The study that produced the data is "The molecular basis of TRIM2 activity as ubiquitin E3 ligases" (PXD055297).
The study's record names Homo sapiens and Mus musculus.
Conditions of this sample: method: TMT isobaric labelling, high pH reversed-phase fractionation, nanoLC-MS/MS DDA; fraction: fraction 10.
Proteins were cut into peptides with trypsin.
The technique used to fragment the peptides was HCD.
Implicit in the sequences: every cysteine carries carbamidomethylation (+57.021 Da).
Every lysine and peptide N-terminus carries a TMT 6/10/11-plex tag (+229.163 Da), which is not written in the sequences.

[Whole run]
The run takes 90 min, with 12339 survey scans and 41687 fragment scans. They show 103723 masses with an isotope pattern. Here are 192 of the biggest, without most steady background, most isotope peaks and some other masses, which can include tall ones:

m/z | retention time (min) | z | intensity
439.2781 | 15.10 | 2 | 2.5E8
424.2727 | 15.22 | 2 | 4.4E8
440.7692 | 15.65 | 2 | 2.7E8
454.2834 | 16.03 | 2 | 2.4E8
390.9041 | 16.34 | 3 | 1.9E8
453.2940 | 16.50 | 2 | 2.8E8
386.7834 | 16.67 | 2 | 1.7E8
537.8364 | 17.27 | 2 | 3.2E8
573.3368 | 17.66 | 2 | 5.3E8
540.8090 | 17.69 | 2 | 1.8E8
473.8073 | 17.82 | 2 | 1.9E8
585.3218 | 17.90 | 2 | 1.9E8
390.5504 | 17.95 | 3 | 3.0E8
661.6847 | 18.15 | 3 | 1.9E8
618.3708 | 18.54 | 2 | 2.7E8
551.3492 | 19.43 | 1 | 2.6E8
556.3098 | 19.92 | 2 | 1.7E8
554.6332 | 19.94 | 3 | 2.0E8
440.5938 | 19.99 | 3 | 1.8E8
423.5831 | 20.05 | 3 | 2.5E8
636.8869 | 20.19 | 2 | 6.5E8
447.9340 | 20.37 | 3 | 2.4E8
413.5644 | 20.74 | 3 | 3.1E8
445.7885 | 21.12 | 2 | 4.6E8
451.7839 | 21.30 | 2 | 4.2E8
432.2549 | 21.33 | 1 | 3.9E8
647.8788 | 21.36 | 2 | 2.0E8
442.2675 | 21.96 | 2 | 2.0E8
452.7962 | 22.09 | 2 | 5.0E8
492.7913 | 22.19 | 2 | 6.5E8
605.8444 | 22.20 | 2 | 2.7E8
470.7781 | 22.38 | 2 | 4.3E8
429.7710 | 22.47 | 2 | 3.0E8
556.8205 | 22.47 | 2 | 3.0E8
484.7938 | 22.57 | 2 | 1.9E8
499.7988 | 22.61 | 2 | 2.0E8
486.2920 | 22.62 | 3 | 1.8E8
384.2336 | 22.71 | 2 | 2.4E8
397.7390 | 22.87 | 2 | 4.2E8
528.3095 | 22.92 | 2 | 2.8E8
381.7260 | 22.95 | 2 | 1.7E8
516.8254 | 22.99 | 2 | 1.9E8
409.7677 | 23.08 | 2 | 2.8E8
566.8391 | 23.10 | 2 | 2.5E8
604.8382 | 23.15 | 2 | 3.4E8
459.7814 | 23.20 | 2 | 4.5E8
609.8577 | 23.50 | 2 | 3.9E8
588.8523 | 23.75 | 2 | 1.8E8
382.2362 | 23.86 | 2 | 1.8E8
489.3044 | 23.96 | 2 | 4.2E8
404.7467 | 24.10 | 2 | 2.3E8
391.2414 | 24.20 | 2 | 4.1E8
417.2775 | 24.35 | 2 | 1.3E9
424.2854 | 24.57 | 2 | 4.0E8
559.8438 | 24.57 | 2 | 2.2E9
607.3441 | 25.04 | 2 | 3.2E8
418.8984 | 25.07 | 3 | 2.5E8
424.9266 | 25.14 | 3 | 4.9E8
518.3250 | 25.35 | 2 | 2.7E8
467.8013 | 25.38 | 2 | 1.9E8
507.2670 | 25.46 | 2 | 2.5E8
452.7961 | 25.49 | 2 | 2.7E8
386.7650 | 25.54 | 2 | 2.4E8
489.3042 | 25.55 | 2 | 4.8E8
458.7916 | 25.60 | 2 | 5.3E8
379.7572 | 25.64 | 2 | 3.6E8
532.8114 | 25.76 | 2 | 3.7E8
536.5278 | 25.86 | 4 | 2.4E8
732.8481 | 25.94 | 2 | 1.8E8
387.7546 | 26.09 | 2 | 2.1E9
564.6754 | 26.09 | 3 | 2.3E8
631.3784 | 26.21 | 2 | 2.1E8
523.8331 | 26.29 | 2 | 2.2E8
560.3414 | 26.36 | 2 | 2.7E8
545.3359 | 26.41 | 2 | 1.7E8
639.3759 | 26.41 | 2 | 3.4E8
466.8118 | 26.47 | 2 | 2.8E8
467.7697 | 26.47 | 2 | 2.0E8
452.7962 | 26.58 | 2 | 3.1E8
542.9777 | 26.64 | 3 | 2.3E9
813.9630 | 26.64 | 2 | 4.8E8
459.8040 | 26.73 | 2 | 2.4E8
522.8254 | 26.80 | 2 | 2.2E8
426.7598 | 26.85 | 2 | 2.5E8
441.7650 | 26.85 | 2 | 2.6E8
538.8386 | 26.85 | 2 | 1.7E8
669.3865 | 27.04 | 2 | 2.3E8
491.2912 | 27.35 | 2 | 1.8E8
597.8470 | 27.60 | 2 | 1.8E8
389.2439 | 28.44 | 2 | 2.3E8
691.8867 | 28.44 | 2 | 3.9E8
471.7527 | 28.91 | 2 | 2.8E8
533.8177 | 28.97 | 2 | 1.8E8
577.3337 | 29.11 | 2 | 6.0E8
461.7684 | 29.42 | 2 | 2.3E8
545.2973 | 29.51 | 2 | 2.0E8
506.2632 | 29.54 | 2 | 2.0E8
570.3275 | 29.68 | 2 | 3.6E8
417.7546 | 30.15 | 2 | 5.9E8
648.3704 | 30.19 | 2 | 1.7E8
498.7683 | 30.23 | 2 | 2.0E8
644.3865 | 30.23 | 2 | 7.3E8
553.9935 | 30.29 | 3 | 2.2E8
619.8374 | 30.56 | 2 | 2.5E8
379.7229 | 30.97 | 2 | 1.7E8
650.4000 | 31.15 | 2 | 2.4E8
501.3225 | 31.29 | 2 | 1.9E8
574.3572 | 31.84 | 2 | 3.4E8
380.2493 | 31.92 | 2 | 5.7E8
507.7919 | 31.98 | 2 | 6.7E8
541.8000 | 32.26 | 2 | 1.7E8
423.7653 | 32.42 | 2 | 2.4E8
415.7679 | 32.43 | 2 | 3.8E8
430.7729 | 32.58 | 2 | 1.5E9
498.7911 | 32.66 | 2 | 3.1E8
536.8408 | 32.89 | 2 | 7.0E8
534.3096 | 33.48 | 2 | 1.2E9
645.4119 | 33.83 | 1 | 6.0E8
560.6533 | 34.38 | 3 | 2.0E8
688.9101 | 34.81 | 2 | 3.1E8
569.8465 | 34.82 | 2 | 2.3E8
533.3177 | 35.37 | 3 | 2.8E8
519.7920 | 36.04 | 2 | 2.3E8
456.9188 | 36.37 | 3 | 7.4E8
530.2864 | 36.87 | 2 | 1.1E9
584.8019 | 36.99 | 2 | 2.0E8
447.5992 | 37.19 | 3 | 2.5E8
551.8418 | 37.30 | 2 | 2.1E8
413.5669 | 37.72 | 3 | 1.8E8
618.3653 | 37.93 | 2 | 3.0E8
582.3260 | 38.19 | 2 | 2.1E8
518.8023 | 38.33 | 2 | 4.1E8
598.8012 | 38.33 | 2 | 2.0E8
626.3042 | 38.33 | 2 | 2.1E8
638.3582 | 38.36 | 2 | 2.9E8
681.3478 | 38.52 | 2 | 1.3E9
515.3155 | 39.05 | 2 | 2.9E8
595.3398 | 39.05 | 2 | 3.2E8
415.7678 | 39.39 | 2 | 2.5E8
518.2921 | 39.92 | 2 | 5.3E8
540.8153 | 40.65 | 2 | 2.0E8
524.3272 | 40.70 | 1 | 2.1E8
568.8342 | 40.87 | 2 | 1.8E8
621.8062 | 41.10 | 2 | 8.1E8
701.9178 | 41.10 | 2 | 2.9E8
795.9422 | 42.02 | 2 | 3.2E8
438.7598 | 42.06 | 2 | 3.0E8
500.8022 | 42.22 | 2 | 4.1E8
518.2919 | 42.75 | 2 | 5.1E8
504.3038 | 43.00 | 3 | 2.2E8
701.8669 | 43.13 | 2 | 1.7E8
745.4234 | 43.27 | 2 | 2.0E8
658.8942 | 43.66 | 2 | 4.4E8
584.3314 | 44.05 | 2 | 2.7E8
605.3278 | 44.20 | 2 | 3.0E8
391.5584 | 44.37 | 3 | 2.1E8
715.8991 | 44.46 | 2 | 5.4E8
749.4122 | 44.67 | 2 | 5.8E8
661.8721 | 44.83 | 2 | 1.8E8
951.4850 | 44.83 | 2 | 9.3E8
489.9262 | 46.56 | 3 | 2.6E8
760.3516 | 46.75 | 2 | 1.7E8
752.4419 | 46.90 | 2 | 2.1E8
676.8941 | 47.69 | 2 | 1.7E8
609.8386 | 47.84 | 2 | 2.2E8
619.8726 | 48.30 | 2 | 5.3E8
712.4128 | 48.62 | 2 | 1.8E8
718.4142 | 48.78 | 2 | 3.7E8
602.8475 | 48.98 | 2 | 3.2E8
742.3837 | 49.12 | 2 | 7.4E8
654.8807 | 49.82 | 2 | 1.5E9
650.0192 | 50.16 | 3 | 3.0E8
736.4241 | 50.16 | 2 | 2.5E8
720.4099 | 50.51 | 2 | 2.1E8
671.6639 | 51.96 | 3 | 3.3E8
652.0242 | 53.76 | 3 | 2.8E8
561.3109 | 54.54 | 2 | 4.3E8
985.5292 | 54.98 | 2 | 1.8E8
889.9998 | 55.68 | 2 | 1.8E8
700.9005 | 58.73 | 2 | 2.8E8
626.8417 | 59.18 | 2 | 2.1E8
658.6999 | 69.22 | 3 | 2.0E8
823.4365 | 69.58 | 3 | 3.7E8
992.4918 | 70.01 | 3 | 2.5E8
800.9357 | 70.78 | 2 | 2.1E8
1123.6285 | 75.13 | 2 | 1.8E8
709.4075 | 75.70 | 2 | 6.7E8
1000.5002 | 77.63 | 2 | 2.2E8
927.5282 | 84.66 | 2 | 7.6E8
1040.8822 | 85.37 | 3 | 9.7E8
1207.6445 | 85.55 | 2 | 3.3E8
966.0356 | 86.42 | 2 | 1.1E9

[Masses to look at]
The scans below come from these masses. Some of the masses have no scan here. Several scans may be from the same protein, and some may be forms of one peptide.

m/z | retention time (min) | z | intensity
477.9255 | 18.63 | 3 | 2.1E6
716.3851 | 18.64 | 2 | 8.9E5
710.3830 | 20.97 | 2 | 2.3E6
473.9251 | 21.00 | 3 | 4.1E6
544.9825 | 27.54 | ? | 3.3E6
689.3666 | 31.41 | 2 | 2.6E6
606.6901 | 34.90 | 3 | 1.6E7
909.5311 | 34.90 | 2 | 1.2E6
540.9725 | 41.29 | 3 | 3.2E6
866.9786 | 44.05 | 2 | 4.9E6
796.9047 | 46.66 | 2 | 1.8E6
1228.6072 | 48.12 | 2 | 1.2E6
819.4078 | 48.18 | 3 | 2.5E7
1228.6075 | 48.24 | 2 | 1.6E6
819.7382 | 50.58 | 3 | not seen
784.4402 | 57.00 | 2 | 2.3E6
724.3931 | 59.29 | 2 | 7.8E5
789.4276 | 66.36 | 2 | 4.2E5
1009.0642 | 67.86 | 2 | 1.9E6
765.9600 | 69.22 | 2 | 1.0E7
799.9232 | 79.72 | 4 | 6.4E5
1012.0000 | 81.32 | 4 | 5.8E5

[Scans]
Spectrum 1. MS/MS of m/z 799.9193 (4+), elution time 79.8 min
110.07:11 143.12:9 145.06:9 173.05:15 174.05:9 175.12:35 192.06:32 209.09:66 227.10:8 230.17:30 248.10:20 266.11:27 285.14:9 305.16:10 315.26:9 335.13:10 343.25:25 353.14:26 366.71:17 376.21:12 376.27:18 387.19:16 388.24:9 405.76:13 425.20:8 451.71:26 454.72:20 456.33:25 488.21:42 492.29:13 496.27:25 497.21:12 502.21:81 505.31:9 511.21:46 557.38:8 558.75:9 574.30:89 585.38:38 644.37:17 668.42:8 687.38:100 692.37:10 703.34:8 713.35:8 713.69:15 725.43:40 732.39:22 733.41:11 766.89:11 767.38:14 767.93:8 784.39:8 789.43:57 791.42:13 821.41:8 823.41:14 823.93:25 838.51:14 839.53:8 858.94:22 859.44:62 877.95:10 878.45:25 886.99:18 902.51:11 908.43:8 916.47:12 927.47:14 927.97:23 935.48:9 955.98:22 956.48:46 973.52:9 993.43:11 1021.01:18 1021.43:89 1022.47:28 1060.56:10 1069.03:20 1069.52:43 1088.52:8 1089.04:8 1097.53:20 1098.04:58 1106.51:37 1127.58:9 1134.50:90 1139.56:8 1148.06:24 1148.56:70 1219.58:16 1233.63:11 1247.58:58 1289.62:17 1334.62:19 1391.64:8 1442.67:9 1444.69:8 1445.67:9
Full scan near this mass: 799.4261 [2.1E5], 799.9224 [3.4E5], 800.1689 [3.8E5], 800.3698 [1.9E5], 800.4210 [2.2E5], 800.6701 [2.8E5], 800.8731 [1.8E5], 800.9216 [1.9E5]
Best hit: ILEM[Oxidation]GITGPEGHALSRPEELEAEAVFR - very high, 99%
Source protein: Dihydropyrimidinase-related protein 1 (Crmp1, P97427)
What each peak is: 175.12 -> y1, 492.29 -> y4, 692.37 -> y6, 821.41 -> y7, 1289.62 -> y11, 766.89 -> y13 2+, 858.94 -> y15 2+, 927.47 -> y16 2+, 955.98 -> y17 2+, 1069.03 -> y19 2+, 1097.53 -> y20 2+, 1148.06 -> y21 2+, 343.25 -> b1, 456.33 -> b2, 585.38 -> b3, 789.43 -> b5, 902.51 -> b6, 859.44 -> b22 3+, 305.16 -> y2-NH3, 725.43 -> b5-CH4SO, 838.51 -> b6-CH4SO, 315.26 -> a1, 557.38 -> a3, 110.07 -> immonium H, 230.17 -> cleaved tag, 767.38 -> y13 2+ isotope, 927.97 -> y16 2+ isotope, 956.48 -> y17 2+ isotope, 1069.52 -> y19 2+ isotope

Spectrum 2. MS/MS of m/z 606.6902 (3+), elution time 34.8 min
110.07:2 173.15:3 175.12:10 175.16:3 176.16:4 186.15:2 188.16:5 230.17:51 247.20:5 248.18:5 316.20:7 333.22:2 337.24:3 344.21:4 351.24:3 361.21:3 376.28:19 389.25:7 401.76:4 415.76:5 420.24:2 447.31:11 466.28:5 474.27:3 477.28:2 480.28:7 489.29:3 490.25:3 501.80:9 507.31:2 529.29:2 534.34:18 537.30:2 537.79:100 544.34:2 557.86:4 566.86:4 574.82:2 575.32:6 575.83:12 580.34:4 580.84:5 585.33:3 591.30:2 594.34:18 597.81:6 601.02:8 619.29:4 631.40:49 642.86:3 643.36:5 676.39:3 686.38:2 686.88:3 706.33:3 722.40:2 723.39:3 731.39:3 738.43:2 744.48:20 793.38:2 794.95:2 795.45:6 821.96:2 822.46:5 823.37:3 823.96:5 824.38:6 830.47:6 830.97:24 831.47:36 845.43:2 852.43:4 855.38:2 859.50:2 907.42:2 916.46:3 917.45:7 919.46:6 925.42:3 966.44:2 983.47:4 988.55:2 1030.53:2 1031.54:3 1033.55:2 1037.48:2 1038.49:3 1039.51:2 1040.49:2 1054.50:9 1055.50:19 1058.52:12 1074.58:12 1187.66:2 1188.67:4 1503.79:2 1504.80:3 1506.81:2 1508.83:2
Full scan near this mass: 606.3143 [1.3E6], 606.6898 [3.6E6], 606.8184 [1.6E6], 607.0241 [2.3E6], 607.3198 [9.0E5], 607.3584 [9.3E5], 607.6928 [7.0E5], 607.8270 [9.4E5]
Best hit: NKEEDLPSAK - very high, 99%
Source protein: Endoplasmic reticulum lectin 1 (Erlec1, Q8VEH8)
What each peak is: 376.28 -> y1, 447.31 -> y2, 534.34 -> y3, 631.40 -> y4, 316.20 -> y4 2+, 744.48 -> y5, 859.50 -> y6, 988.55 -> y7, 344.21 -> b1, 351.24 -> b2 2+, 415.76 -> b3 2+, 480.28 -> b4 2+, 1074.58 -> b5, 537.79 -> b5 2+, 1187.66 -> b6, 594.34 -> b6 2+, 642.86 -> b7 2+, 686.38 -> b8 2+, 529.29 -> b5-NH3 2+, 585.33 -> b6-H2O 2+, 601.02 -> precursor-NH3 3+, 230.17 -> cleaved tag, 686.88 -> b8 2+ isotope

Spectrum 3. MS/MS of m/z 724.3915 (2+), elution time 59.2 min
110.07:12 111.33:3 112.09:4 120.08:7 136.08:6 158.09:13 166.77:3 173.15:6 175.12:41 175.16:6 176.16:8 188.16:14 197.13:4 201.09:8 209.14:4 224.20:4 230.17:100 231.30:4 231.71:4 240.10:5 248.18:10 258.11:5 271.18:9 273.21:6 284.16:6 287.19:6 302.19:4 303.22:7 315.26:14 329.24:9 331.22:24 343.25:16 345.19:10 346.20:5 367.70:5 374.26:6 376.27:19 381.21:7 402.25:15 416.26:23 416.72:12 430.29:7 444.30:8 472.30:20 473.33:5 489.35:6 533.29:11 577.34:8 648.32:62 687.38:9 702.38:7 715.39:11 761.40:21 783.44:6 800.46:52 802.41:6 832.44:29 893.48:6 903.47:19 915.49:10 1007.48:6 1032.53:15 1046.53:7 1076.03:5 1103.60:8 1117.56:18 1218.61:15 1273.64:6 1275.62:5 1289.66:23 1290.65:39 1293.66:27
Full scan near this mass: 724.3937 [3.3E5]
Best hit: TAMDLAAEQLR - very high, 99%
Source protein: Myotubularin-related protein 13 (Sbf2, E9PXF8)
What each peak is: 175.12 -> y1, 416.26 -> y3, 687.38 -> y6, 800.46 -> y7, 915.49 -> y8, 1046.53 -> y9, 1117.56 -> y10, 331.22 -> b1, 402.25 -> b2, 533.29 -> b3, 648.32 -> b4, 761.40 -> b5, 832.44 -> b6, 903.47 -> b7, 1032.53 -> b8, 158.09 -> y1-NH3, 271.18 -> y2-NH3, 303.22 -> a1, 374.26 -> a2, 715.39 -> precursor-H2O 2+, 201.09 -> internal-AE, 240.10 -> internal-EQ-H2O, 258.11 -> internal-EQ, 112.09 -> immonium R-NH3, 230.17 -> cleaved tag

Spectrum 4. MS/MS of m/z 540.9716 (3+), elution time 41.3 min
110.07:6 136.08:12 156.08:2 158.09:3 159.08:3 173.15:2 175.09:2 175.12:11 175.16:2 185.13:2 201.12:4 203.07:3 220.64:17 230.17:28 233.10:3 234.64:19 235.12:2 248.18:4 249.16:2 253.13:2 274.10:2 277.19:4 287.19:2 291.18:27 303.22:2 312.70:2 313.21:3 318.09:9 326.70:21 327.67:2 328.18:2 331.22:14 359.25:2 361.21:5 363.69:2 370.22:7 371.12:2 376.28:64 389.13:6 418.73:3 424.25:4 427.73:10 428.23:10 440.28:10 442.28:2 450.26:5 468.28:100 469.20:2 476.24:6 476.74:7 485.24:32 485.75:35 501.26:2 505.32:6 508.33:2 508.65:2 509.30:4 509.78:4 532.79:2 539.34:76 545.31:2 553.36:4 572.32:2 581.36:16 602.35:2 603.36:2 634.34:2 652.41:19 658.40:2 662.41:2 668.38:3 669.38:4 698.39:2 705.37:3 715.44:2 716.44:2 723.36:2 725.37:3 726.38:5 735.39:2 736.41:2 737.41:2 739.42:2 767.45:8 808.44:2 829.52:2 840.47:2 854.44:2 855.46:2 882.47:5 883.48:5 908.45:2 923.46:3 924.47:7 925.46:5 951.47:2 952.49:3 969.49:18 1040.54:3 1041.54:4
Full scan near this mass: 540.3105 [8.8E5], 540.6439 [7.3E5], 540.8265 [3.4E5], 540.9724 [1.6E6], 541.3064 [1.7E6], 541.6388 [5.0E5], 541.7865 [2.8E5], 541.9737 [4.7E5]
Best hit: THLASDDLYK - very high, 99%
Source protein: Ribosome production factor 2 homolog (Rpf2, Q9JJ80)
What each peak is: 376.28 -> y1, 539.34 -> y2, 767.45 -> y4, 882.47 -> y5, 1040.54 -> y7, 331.22 -> b1, 468.28 -> b2, 234.64 -> b2 2+, 581.36 -> b3, 291.18 -> b3 2+, 326.70 -> b4 2+, 739.42 -> b5, 370.22 -> b5 2+, 427.73 -> b6 2+, 969.49 -> b7, 485.24 -> b7 2+, 359.25 -> y1-NH3, 476.74 -> y6-NH3 2+, 450.26 -> b2-H2O, 361.21 -> b5-H2O 2+, 418.73 -> b6-H2O 2+, 951.47 -> b7-H2O, 476.24 -> b7-H2O 2+, 303.22 -> a1, 440.28 -> a2, 553.36 -> a3, 159.08 -> internal-AS, 185.13 -> internal-LA, 203.07 -> internal-SD, 274.10 -> internal-ASD, 318.09 -> internal-SDD, 389.13 -> internal-ASDD, 110.07 -> immonium H, 136.08 -> immonium Y, 230.17 -> cleaved tag, 428.23 -> b6 2+ isotope, 485.75 -> b7 2+ isotope, 883.48 -> y5 isotope, 1041.54 -> y7 isotope

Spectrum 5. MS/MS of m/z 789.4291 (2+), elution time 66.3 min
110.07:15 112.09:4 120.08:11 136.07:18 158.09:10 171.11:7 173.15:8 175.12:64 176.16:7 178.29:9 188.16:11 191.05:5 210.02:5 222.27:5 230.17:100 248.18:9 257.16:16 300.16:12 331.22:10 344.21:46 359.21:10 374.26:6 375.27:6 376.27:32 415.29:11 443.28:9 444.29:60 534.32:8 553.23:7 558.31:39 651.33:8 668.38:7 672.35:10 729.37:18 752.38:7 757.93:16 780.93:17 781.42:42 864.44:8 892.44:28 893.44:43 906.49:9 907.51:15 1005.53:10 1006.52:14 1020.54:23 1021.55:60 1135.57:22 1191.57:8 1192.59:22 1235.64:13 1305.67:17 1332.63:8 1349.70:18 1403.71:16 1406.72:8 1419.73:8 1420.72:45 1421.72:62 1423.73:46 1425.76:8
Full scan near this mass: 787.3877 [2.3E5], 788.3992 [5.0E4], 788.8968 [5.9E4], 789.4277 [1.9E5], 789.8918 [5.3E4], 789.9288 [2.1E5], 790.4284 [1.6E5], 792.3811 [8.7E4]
Best hit: NVDNGYLEGLVR - very high, 99%
Source protein: V-type proton ATPase subunit d 1 (Atp6v0d1, P51863)
What each peak is: 175.12 -> y1, 444.29 -> y4, 906.49 -> y8, 1020.54 -> y9, 1135.57 -> y10, 344.21 -> b1, 443.28 -> b2, 558.31 -> b3, 672.35 -> b4, 729.37 -> b5, 892.44 -> b6, 1005.53 -> b7, 1191.57 -> b9, 158.09 -> y1-NH3, 257.16 -> y2-NH3, 415.29 -> a2, 864.44 -> a6, 300.16 -> internal-LEG, 112.09 -> immonium R-NH3, 136.07 -> immonium Y, 230.17 -> cleaved tag

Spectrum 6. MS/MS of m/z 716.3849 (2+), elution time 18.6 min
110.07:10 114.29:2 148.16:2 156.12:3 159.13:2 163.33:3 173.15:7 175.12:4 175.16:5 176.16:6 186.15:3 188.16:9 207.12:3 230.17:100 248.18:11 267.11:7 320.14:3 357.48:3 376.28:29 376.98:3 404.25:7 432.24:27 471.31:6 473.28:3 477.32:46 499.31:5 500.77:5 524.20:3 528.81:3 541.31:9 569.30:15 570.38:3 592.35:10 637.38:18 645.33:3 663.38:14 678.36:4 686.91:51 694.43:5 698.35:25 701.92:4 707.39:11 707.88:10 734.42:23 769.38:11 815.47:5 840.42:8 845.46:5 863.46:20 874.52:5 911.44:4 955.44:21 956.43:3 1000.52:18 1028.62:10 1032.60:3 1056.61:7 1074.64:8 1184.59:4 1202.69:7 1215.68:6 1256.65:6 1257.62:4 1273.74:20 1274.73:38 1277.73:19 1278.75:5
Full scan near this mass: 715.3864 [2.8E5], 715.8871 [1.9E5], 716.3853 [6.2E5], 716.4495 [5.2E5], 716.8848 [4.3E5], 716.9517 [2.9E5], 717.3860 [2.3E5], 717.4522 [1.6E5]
Best hit: W[Oxidation]HEAADTK - high, 90%
Source protein: Dihydropyrimidinase-related protein 1 (Crmp1, P97427)
What each peak is: 376.28 -> y1, 477.32 -> y2, 592.35 -> y3, 663.38 -> y4, 734.42 -> y5, 863.46 -> y6, 1000.52 -> y7, 500.77 -> y7 2+, 432.24 -> b1, 569.30 -> b2, 698.35 -> b3, 769.38 -> b4, 840.42 -> b5, 955.44 -> b6, 845.46 -> y6-H2O, 404.25 -> a1, 541.31 -> a2, 267.11 -> internal-HE, 110.07 -> immonium H, 230.17 -> cleaved tag

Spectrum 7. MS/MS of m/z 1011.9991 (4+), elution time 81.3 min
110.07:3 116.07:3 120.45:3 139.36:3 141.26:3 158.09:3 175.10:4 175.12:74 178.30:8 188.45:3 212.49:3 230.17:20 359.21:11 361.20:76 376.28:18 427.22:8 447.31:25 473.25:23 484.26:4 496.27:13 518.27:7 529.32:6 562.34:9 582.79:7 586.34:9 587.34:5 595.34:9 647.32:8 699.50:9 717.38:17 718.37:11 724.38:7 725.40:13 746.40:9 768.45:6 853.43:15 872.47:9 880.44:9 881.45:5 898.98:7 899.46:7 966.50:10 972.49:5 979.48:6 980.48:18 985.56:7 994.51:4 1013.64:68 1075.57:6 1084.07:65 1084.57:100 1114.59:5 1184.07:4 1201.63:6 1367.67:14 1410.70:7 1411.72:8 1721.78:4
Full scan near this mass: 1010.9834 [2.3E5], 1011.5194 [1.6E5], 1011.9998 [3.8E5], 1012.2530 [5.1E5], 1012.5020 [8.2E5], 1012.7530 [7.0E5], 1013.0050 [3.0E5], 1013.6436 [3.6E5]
Best hit: unidentified

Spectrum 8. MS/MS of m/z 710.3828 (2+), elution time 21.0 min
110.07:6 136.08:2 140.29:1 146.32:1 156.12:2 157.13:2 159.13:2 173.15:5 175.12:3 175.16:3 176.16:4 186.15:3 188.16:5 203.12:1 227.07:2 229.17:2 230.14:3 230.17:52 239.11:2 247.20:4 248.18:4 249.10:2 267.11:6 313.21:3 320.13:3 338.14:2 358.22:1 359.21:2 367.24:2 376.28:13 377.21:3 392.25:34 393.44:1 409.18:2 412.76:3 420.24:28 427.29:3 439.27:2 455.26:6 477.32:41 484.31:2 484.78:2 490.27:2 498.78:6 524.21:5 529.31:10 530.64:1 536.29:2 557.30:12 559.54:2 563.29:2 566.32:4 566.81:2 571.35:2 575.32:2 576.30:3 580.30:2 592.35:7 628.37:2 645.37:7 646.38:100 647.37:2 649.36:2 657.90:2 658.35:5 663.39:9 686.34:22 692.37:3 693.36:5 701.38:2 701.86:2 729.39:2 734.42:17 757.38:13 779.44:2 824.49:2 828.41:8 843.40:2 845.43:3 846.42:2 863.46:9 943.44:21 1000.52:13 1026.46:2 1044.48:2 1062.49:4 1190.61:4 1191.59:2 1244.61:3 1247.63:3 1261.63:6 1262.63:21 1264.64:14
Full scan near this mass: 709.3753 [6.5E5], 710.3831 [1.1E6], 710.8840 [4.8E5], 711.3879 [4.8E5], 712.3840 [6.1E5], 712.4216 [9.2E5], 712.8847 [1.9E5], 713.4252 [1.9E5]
Against scan 6, this peptide measures about 12.00 Da lighter. The peaks in common include that scan's y1, y2, y3, y4, y5, y6 and y7. Shifted by that mass: that scan's b1 to 420.24, b2 to 557.30, b3 to 686.34, b4 to 757.38, b5 to 828.41.
Best hit: W[Trp->Kynurenin]HEAADTK - high, 90%
Source protein: Dihydropyrimidinase-related protein 1 (Crmp1, P97427)
What each peak is: 376.28 -> y1, 477.32 -> y2, 592.35 -> y3, 663.39 -> y4, 734.42 -> y5, 863.46 -> y6, 1000.52 -> y7, 420.24 -> b1, 557.30 -> b2, 686.34 -> b3, 757.38 -> b4, 828.41 -> b5, 943.44 -> b6, 1044.48 -> b7, 575.32 -> y3-NH3, 645.37 -> y4-H2O, 846.42 -> y6-NH3, 392.25 -> a1, 529.31 -> a2, 658.35 -> a3, 729.39 -> a4, 701.38 -> precursor-H2O 2+, 701.86 -> precursor-NH3 2+, 239.11 -> internal-HE-CO, 249.10 -> internal-HE-H2O, 267.11 -> internal-HE, 320.13 -> internal-HEA-H2O, 338.14 -> internal-HEA, 110.07 -> immonium H, 230.17 -> cleaved tag

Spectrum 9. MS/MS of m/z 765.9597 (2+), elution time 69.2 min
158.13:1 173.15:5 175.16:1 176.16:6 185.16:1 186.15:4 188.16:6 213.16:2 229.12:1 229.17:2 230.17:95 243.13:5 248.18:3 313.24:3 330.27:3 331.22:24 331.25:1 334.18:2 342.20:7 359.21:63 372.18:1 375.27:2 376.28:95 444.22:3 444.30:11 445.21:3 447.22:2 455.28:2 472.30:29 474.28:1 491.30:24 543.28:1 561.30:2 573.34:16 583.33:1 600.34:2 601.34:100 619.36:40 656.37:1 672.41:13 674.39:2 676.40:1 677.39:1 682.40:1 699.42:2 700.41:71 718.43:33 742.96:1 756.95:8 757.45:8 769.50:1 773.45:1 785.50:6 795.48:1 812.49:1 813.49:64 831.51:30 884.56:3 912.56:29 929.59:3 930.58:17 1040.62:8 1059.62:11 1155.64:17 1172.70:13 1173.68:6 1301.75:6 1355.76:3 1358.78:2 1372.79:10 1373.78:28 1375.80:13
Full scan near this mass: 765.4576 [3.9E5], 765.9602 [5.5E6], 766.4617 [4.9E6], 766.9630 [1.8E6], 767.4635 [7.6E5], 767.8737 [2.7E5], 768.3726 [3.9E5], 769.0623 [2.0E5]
Best hit: ELEVLVQDK - very high, 99%
Source protein: Dihydropyrimidinase-related protein 1 (Crmp1, P97427)
What each peak is: 376.28 -> y1, 491.30 -> y2, 619.36 -> y3, 718.43 -> y4, 831.51 -> y5, 930.58 -> y6, 1059.62 -> y7, 1172.70 -> y8, 359.21 -> b1, 472.30 -> b2, 601.34 -> b3, 700.41 -> b4, 813.49 -> b5, 912.56 -> b6, 1040.62 -> b7, 1155.64 -> b8, 474.28 -> y2-NH3, 583.33 -> b3-H2O, 682.40 -> b4-H2O, 795.48 -> b5-H2O, 331.22 -> a1, 444.30 -> a2, 573.34 -> a3, 672.41 -> a4, 785.50 -> a5, 884.56 -> a6, 756.95 -> precursor-H2O 2+, 757.45 -> precursor-NH3 2+, 185.16 -> internal-VL-CO, 213.16 -> internal-VL, 229.12 -> internal-EV, 243.13 -> internal-LE, 342.20 -> internal-LEV, 455.28 -> internal-LEVL, 230.17 -> cleaved tag

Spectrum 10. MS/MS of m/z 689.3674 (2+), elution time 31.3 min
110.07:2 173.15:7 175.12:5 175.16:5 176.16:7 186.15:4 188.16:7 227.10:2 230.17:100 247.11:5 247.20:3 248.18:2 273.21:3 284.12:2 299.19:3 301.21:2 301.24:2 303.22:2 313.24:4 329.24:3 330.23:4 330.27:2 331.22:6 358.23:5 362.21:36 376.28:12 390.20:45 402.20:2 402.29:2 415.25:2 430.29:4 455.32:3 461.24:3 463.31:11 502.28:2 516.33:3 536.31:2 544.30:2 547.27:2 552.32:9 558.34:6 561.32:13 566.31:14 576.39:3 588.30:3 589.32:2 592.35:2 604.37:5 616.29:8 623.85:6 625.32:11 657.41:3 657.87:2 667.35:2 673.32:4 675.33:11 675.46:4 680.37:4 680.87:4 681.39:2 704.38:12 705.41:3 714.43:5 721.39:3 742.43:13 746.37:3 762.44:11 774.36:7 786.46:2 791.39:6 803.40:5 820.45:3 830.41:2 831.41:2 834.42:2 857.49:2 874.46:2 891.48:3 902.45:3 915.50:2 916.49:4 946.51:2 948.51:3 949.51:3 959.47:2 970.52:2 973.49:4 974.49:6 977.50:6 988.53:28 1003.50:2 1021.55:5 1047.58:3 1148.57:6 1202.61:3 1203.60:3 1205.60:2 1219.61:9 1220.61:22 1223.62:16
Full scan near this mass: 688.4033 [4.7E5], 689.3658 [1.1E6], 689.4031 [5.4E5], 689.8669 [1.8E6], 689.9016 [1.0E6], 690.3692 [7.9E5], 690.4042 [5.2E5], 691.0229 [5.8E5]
Best hit: CPEGTKPM - very high, 99%
Source protein: Ribosome production factor 2 homolog (Rpf2, Q9JJ80)
What each peak is: 247.11 -> y2, 604.37 -> y3, 705.41 -> y4, 762.44 -> y5, 891.48 -> y6, 988.53 -> y7, 390.20 -> b1, 616.29 -> b3, 673.32 -> b4, 774.36 -> b5, 566.31 -> b6 2+, 874.46 -> y6-NH3, 970.52 -> y7-H2O, 362.21 -> a1, 588.30 -> a3, 746.37 -> a5, 284.12 -> internal-PEG, 516.33 -> internal-GTK, 742.43 -> internal-PEGTK, 230.17 -> cleaved tag

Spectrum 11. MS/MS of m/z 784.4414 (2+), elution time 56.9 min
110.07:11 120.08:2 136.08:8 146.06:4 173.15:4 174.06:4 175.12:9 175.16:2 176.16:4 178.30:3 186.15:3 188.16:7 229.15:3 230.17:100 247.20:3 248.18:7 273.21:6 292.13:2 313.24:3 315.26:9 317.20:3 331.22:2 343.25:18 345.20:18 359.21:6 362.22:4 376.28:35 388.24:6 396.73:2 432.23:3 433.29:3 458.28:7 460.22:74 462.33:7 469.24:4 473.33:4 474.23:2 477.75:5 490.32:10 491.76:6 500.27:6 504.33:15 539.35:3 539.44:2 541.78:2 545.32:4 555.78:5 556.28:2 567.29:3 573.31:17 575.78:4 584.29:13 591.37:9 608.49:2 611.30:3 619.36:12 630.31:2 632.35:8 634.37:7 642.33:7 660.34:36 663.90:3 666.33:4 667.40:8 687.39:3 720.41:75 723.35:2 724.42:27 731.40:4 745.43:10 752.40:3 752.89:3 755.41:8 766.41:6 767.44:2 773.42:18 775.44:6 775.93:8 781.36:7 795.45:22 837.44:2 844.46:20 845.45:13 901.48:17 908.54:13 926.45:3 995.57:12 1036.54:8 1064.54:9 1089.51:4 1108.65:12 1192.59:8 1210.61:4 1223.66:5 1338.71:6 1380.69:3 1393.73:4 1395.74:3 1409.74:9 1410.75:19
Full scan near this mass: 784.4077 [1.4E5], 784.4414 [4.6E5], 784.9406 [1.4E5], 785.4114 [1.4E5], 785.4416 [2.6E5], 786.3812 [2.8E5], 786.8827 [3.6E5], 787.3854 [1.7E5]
Best hit: DDLSLAGYQK - very high, 99%
Source protein: Twinfilin-2 (Twf2, Q9Z0P5)
What each peak is: 376.28 -> y1, 504.33 -> y2, 667.40 -> y3, 724.42 -> y4, 795.45 -> y5, 908.54 -> y6, 995.57 -> y7, 1108.65 -> y8, 345.20 -> b1, 460.22 -> b2, 573.31 -> b3, 660.34 -> b4, 773.42 -> b5, 844.46 -> b6, 901.48 -> b7, 1064.54 -> b8, 1192.59 -> b9, 642.33 -> b4-H2O, 755.41 -> b5-H2O, 317.20 -> a1, 432.23 -> a2, 545.32 -> a3, 632.35 -> a4, 745.43 -> a5, 1036.54 -> a8, 775.44 -> precursor-H2O 2+, 775.93 -> precursor-NH3 2+, 292.13 -> internal-YQ, 136.08 -> immonium Y, 230.17 -> cleaved tag

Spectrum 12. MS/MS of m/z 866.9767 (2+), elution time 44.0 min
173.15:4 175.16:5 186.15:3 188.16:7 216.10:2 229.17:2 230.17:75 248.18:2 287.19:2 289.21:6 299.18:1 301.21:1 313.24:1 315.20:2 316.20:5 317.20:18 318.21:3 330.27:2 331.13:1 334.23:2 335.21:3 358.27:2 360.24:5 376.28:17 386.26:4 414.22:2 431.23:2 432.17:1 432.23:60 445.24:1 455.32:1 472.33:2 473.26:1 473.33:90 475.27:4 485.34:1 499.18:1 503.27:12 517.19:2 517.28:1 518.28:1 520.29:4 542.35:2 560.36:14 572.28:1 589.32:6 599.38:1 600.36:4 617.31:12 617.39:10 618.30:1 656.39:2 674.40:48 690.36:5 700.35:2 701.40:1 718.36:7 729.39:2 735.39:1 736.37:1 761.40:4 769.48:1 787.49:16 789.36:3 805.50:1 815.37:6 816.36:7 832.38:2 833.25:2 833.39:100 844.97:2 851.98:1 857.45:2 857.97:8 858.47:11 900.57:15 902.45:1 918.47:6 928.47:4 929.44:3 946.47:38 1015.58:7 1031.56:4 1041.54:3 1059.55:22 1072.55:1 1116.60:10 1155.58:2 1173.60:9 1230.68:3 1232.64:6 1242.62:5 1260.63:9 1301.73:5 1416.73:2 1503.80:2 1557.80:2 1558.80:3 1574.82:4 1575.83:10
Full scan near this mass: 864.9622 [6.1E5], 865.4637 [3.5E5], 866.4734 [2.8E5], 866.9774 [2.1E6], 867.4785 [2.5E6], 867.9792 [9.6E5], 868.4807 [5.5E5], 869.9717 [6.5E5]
Best hit: SDANTDLIGGSPK - very high, 99%
Source protein: Monocarboxylate transporter 1 (Slc16a1, P53986)
What each peak is: 376.28 -> y1, 473.33 -> y2, 560.36 -> y3, 617.39 -> y4, 674.40 -> y5, 787.49 -> y6, 900.57 -> y7, 1230.68 -> y10, 1301.73 -> y11, 317.20 -> b1, 432.23 -> b2, 503.27 -> b3, 617.31 -> b4, 718.36 -> b5, 833.39 -> b6, 946.47 -> b7, 1059.55 -> b8, 1173.60 -> b10, 1260.63 -> b11, 358.27 -> y1-H2O, 455.32 -> y2-H2O, 542.35 -> y3-H2O, 600.36 -> y4-NH3, 656.39 -> y5-H2O, 769.48 -> y6-H2O, 414.22 -> b2-H2O, 700.35 -> b5-H2O, 815.37 -> b6-H2O, 816.36 -> b6-NH3, 929.44 -> b7-NH3, 1041.54 -> b8-H2O, 1155.58 -> b10-H2O, 1242.62 -> b11-H2O, 289.21 -> a1, 475.27 -> a3, 589.32 -> a4, 690.36 -> a5, 918.47 -> a7, 1031.56 -> a8, 1232.64 -> a11, 857.97 -> precursor-H2O 2+, 858.47 -> precursor-NH3 2+, 216.10 -> internal-NT, 331.13 -> internal-NTD, 230.17 -> cleaved tag

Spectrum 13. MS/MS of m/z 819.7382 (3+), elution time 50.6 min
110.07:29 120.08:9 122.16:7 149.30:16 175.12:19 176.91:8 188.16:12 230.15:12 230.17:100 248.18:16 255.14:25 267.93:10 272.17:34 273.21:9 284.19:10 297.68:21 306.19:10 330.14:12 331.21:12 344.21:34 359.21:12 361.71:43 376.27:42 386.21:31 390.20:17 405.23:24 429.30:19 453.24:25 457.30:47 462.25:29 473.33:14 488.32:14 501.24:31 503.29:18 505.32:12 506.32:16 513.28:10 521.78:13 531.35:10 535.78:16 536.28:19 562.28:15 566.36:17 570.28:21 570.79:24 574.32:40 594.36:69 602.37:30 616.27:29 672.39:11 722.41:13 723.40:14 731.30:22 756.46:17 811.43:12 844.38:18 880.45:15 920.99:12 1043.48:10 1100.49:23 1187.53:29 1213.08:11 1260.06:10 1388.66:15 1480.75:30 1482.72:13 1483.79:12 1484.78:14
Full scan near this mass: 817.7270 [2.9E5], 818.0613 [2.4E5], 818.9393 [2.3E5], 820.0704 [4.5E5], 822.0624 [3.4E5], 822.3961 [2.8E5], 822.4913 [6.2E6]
Best hit: NLHQSNFSLSGAQIDDN[Deamidated]NPR - high, 95%
Source protein: Dihydropyrimidinase-related protein 1 (Crmp1, P97427)
What each peak is: 175.12 -> y1, 272.17 -> y2, 386.21 -> y3, 501.24 -> y4, 616.27 -> y5, 731.30 -> y6, 844.38 -> y7, 1043.48 -> y9, 1100.49 -> y10, 1187.53 -> y11, 344.21 -> b1, 457.30 -> b2, 594.36 -> b3, 297.68 -> b3 2+, 722.41 -> b4, 361.71 -> b4 2+, 405.23 -> b5 2+, 462.25 -> b6 2+, 535.78 -> b7 2+, 255.14 -> y2-NH3, 453.24 -> b6-H2O 2+, 429.30 -> a2, 566.36 -> a3, 110.07 -> immonium H, 120.08 -> immonium F, 230.17 -> cleaved tag, 536.28 -> b7 2+ isotope

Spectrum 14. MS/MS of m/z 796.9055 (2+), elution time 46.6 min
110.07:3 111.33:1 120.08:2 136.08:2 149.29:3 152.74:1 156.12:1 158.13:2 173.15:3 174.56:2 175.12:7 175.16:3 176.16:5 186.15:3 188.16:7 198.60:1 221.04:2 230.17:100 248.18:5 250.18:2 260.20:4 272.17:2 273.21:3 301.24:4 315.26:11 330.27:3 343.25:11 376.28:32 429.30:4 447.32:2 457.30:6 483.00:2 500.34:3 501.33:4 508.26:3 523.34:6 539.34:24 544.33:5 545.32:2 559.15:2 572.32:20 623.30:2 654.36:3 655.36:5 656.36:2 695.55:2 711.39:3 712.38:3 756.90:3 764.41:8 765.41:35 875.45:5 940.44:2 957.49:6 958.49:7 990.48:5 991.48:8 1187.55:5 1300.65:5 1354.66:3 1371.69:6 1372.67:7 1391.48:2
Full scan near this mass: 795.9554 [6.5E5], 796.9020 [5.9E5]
Best hit: LNDM[Oxidation]YGDYK - very high, 99%
Source protein: Monocarboxylate transporter 1 (Slc16a1, P53986)
What each peak is: 376.28 -> y1, 539.34 -> y2, 654.36 -> y3, 711.39 -> y4, 343.25 -> b1, 457.30 -> b2, 572.32 -> b3, 957.49 -> y6-CH4SO, 655.36 -> b4-CH4SO, 990.48 -> b7-CH4SO, 315.26 -> a1, 429.30 -> a2, 544.33 -> a3, 136.08 -> immonium Y, 230.17 -> cleaved tag, 958.49 -> y6-CH4SO isotope

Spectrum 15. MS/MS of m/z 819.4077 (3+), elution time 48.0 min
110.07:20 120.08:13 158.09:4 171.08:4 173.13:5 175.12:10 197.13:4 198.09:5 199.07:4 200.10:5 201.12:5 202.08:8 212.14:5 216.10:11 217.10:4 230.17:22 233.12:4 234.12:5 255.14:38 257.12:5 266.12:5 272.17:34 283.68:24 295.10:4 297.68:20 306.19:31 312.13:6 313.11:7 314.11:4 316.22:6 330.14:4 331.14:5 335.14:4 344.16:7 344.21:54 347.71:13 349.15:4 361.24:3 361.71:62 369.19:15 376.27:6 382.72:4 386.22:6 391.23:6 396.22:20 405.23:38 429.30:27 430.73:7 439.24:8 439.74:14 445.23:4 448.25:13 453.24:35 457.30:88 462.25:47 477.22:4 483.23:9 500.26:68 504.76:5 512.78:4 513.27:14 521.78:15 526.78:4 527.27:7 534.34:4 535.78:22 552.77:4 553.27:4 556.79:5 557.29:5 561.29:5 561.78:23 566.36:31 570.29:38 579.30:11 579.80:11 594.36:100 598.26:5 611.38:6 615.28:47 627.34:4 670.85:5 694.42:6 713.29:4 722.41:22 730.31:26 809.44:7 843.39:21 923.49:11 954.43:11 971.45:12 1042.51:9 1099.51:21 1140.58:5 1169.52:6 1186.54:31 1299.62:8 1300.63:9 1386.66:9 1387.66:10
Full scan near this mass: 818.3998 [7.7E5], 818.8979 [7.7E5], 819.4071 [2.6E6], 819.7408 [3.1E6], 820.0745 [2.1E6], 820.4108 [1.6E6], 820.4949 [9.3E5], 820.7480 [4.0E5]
Compared with scan 13, this peptide measures about 0.99 Da lighter. Shared peaks include scan 13's b4, b4 2+, b5 2+, b6 2+, b7 2+, y1, y2 and y3. Moved by the same mass: that scan's y4 to 500.26, y5 to 615.28, y6 to 730.31, y7 to 843.39, y10 to 1099.51.
Best hit: NLHQSNFSLSGAQIDDNNPR - very high, 99%
Source protein: Dihydropyrimidinase-related protein 1 (Crmp1, P97427)
What each peak is: 175.12 -> y1, 272.17 -> y2, 386.22 -> y3, 500.26 -> y4, 615.28 -> y5, 730.31 -> y6, 843.39 -> y7, 971.45 -> y8, 1099.51 -> y10, 1186.54 -> y11, 1299.62 -> y12, 1386.66 -> y13, 344.21 -> b1, 457.30 -> b2, 594.36 -> b3, 297.68 -> b3 2+, 722.41 -> b4, 361.71 -> b4 2+, 809.44 -> b5, 405.23 -> b5 2+, 923.49 -> b6, 462.25 -> b6 2+, 535.78 -> b7 2+, 579.30 -> b8 2+, 158.09 -> y1-NH3, 255.14 -> y2-NH3, 369.19 -> y3-NH3, 483.23 -> y4-NH3, 598.26 -> y5-NH3, 713.29 -> y6-NH3, 954.43 -> y8-NH3, 477.22 -> y8-H2O 2+, 1169.52 -> y11-NH3, 396.22 -> b5-H2O 2+, 453.24 -> b6-H2O 2+, 526.78 -> b7-H2O 2+, 527.27 -> b7-NH3 2+, 570.29 -> b8-H2O 2+, 316.22 -> a1, 429.30 -> a2, 566.36 -> a3, 694.42 -> a4, 173.13 -> internal-SL-CO, 198.09 -> internal-QS-H2O, 200.10 -> internal-AQ, 201.12 -> internal-SL, 202.08 -> internal-SN, 216.10 -> internal-QS, 257.12 -> internal-GAQ, 266.12 -> internal-HQ, 312.13 -> internal-QSN-H2O, 330.14 -> internal-QSN, 331.14 -> internal-SNF-H2O, 344.16 -> internal-SGAQ, 349.15 -> internal-SNF, 110.07 -> immonium H, 120.08 -> immonium F, 230.17 -> cleaved tag, 579.80 -> b8 2+ isotope, 1300.63 -> y12 isotope, 1387.66 -> y13 isotope

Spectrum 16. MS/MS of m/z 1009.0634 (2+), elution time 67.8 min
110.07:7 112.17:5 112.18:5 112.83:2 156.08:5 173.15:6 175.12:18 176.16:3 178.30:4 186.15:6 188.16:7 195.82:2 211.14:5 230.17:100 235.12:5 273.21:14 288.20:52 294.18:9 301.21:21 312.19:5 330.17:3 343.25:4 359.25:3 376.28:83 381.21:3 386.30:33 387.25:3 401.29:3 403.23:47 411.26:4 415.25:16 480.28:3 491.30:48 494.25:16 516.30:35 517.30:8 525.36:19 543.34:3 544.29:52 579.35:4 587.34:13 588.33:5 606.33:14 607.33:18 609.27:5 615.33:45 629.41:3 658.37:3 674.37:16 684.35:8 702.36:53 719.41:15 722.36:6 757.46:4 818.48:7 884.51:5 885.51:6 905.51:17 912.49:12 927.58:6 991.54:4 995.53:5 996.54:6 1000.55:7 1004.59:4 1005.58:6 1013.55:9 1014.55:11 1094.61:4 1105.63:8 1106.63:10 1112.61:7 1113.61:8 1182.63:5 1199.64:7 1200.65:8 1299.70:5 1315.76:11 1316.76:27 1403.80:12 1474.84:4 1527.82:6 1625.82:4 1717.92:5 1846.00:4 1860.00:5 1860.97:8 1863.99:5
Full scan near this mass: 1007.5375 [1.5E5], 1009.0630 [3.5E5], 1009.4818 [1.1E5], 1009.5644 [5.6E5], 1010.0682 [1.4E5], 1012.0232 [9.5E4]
Best hit: ANEASPLTVSVIDDK - very high, 99%
Source protein: V-type proton ATPase subunit d 1 (Atp6v0d1, P51863)
What each peak is: 376.28 -> y1, 491.30 -> y2, 606.33 -> y3, 719.41 -> y4, 818.48 -> y5, 905.51 -> y6, 1004.59 -> y7, 1105.63 -> y8, 1315.76 -> y10, 301.21 -> b1, 415.25 -> b2, 544.29 -> b3, 615.33 -> b4, 702.36 -> b5, 912.49 -> b7, 1013.55 -> b8, 1112.61 -> b9, 1199.64 -> b10, 359.25 -> y1-NH3, 684.35 -> b5-H2O, 995.53 -> b8-H2O, 1094.61 -> b9-H2O, 273.21 -> a1, 387.25 -> a2, 587.34 -> a4, 674.37 -> a5, 884.51 -> a7, 1000.55 -> precursor-NH3 2+, 211.14 -> internal-PL, 294.18 -> internal-PLT-H2O, 312.19 -> internal-PLT, 411.26 -> internal-PLTV, 230.17 -> cleaved tag, 1014.55 -> b8 isotope, 1106.63 -> y8 isotope, 1113.61 -> b9 isotope, 1200.65 -> b10 isotope

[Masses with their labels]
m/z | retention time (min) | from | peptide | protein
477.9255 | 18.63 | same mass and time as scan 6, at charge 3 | W[Oxidation]HEAADTK | Crmp1
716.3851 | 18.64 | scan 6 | W[Oxidation]HEAADTK | Crmp1
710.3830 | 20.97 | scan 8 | W[Trp->Kynurenin]HEAADTK | Crmp1
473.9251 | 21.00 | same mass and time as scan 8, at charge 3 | W[Trp->Kynurenin]HEAADTK | Crmp1
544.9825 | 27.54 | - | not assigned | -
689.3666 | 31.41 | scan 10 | CPEGTKPM | Rpf2
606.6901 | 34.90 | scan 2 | NKEEDLPSAK | Erlec1
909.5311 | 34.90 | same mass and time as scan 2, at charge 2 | NKEEDLPSAK | Erlec1
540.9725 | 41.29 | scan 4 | THLASDDLYK | Rpf2
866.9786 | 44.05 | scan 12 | SDANTDLIGGSPK | Slc16a1
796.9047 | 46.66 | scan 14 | LNDM[Oxidation]YGDYK | Slc16a1
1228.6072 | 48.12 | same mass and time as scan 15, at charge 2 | NLHQSNFSLSGAQIDDNNPR | Crmp1
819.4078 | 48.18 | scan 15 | NLHQSNFSLSGAQIDDNNPR | Crmp1
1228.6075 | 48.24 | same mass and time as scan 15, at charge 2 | NLHQSNFSLSGAQIDDNNPR | Crmp1
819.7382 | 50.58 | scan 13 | NLHQSNFSLSGAQIDDN[Deamidated]NPR | Crmp1
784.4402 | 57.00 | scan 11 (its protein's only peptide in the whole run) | DDLSLAGYQK | Twf2 (rests on one peptide)
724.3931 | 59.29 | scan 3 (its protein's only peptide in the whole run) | TAMDLAAEQLR | Sbf2 (rests on one peptide)
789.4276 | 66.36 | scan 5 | NVDNGYLEGLVR | Atp6v0d1
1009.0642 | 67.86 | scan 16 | ANEASPLTVSVIDDK | Atp6v0d1
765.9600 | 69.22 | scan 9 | ELEVLVQDK | Crmp1
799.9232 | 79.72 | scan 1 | ILEM[Oxidation]GITGPEGHALSRPEELEAEAVFR | Crmp1
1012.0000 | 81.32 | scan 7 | not assigned | -

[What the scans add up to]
- Scans 1, 6, 8, 9, 13 and 15: 4 peptides of Dihydropyrimidinase-related protein 1 (Crmp1, P97427). These scans cover residues 123-130, 151-159, 212-238 and 533-552 of its 572 residues.
- Scans 4 and 10: 2 peptides of Ribosome production factor 2 homolog (Rpf2, Q9JJ80). These scans cover residues 135-142 and 228-237 of its 306 residues.
- Scans 5 and 16: 2 peptides of V-type proton ATPase subunit d 1 (Atp6v0d1, P51863). These scans cover residues 10-21 and 59-73 of its 351 residues.
- Scans 12 and 14: 2 peptides of Monocarboxylate transporter 1 (Slc16a1, P53986). These scans cover residues 220-232 and 405-413 of its 493 residues.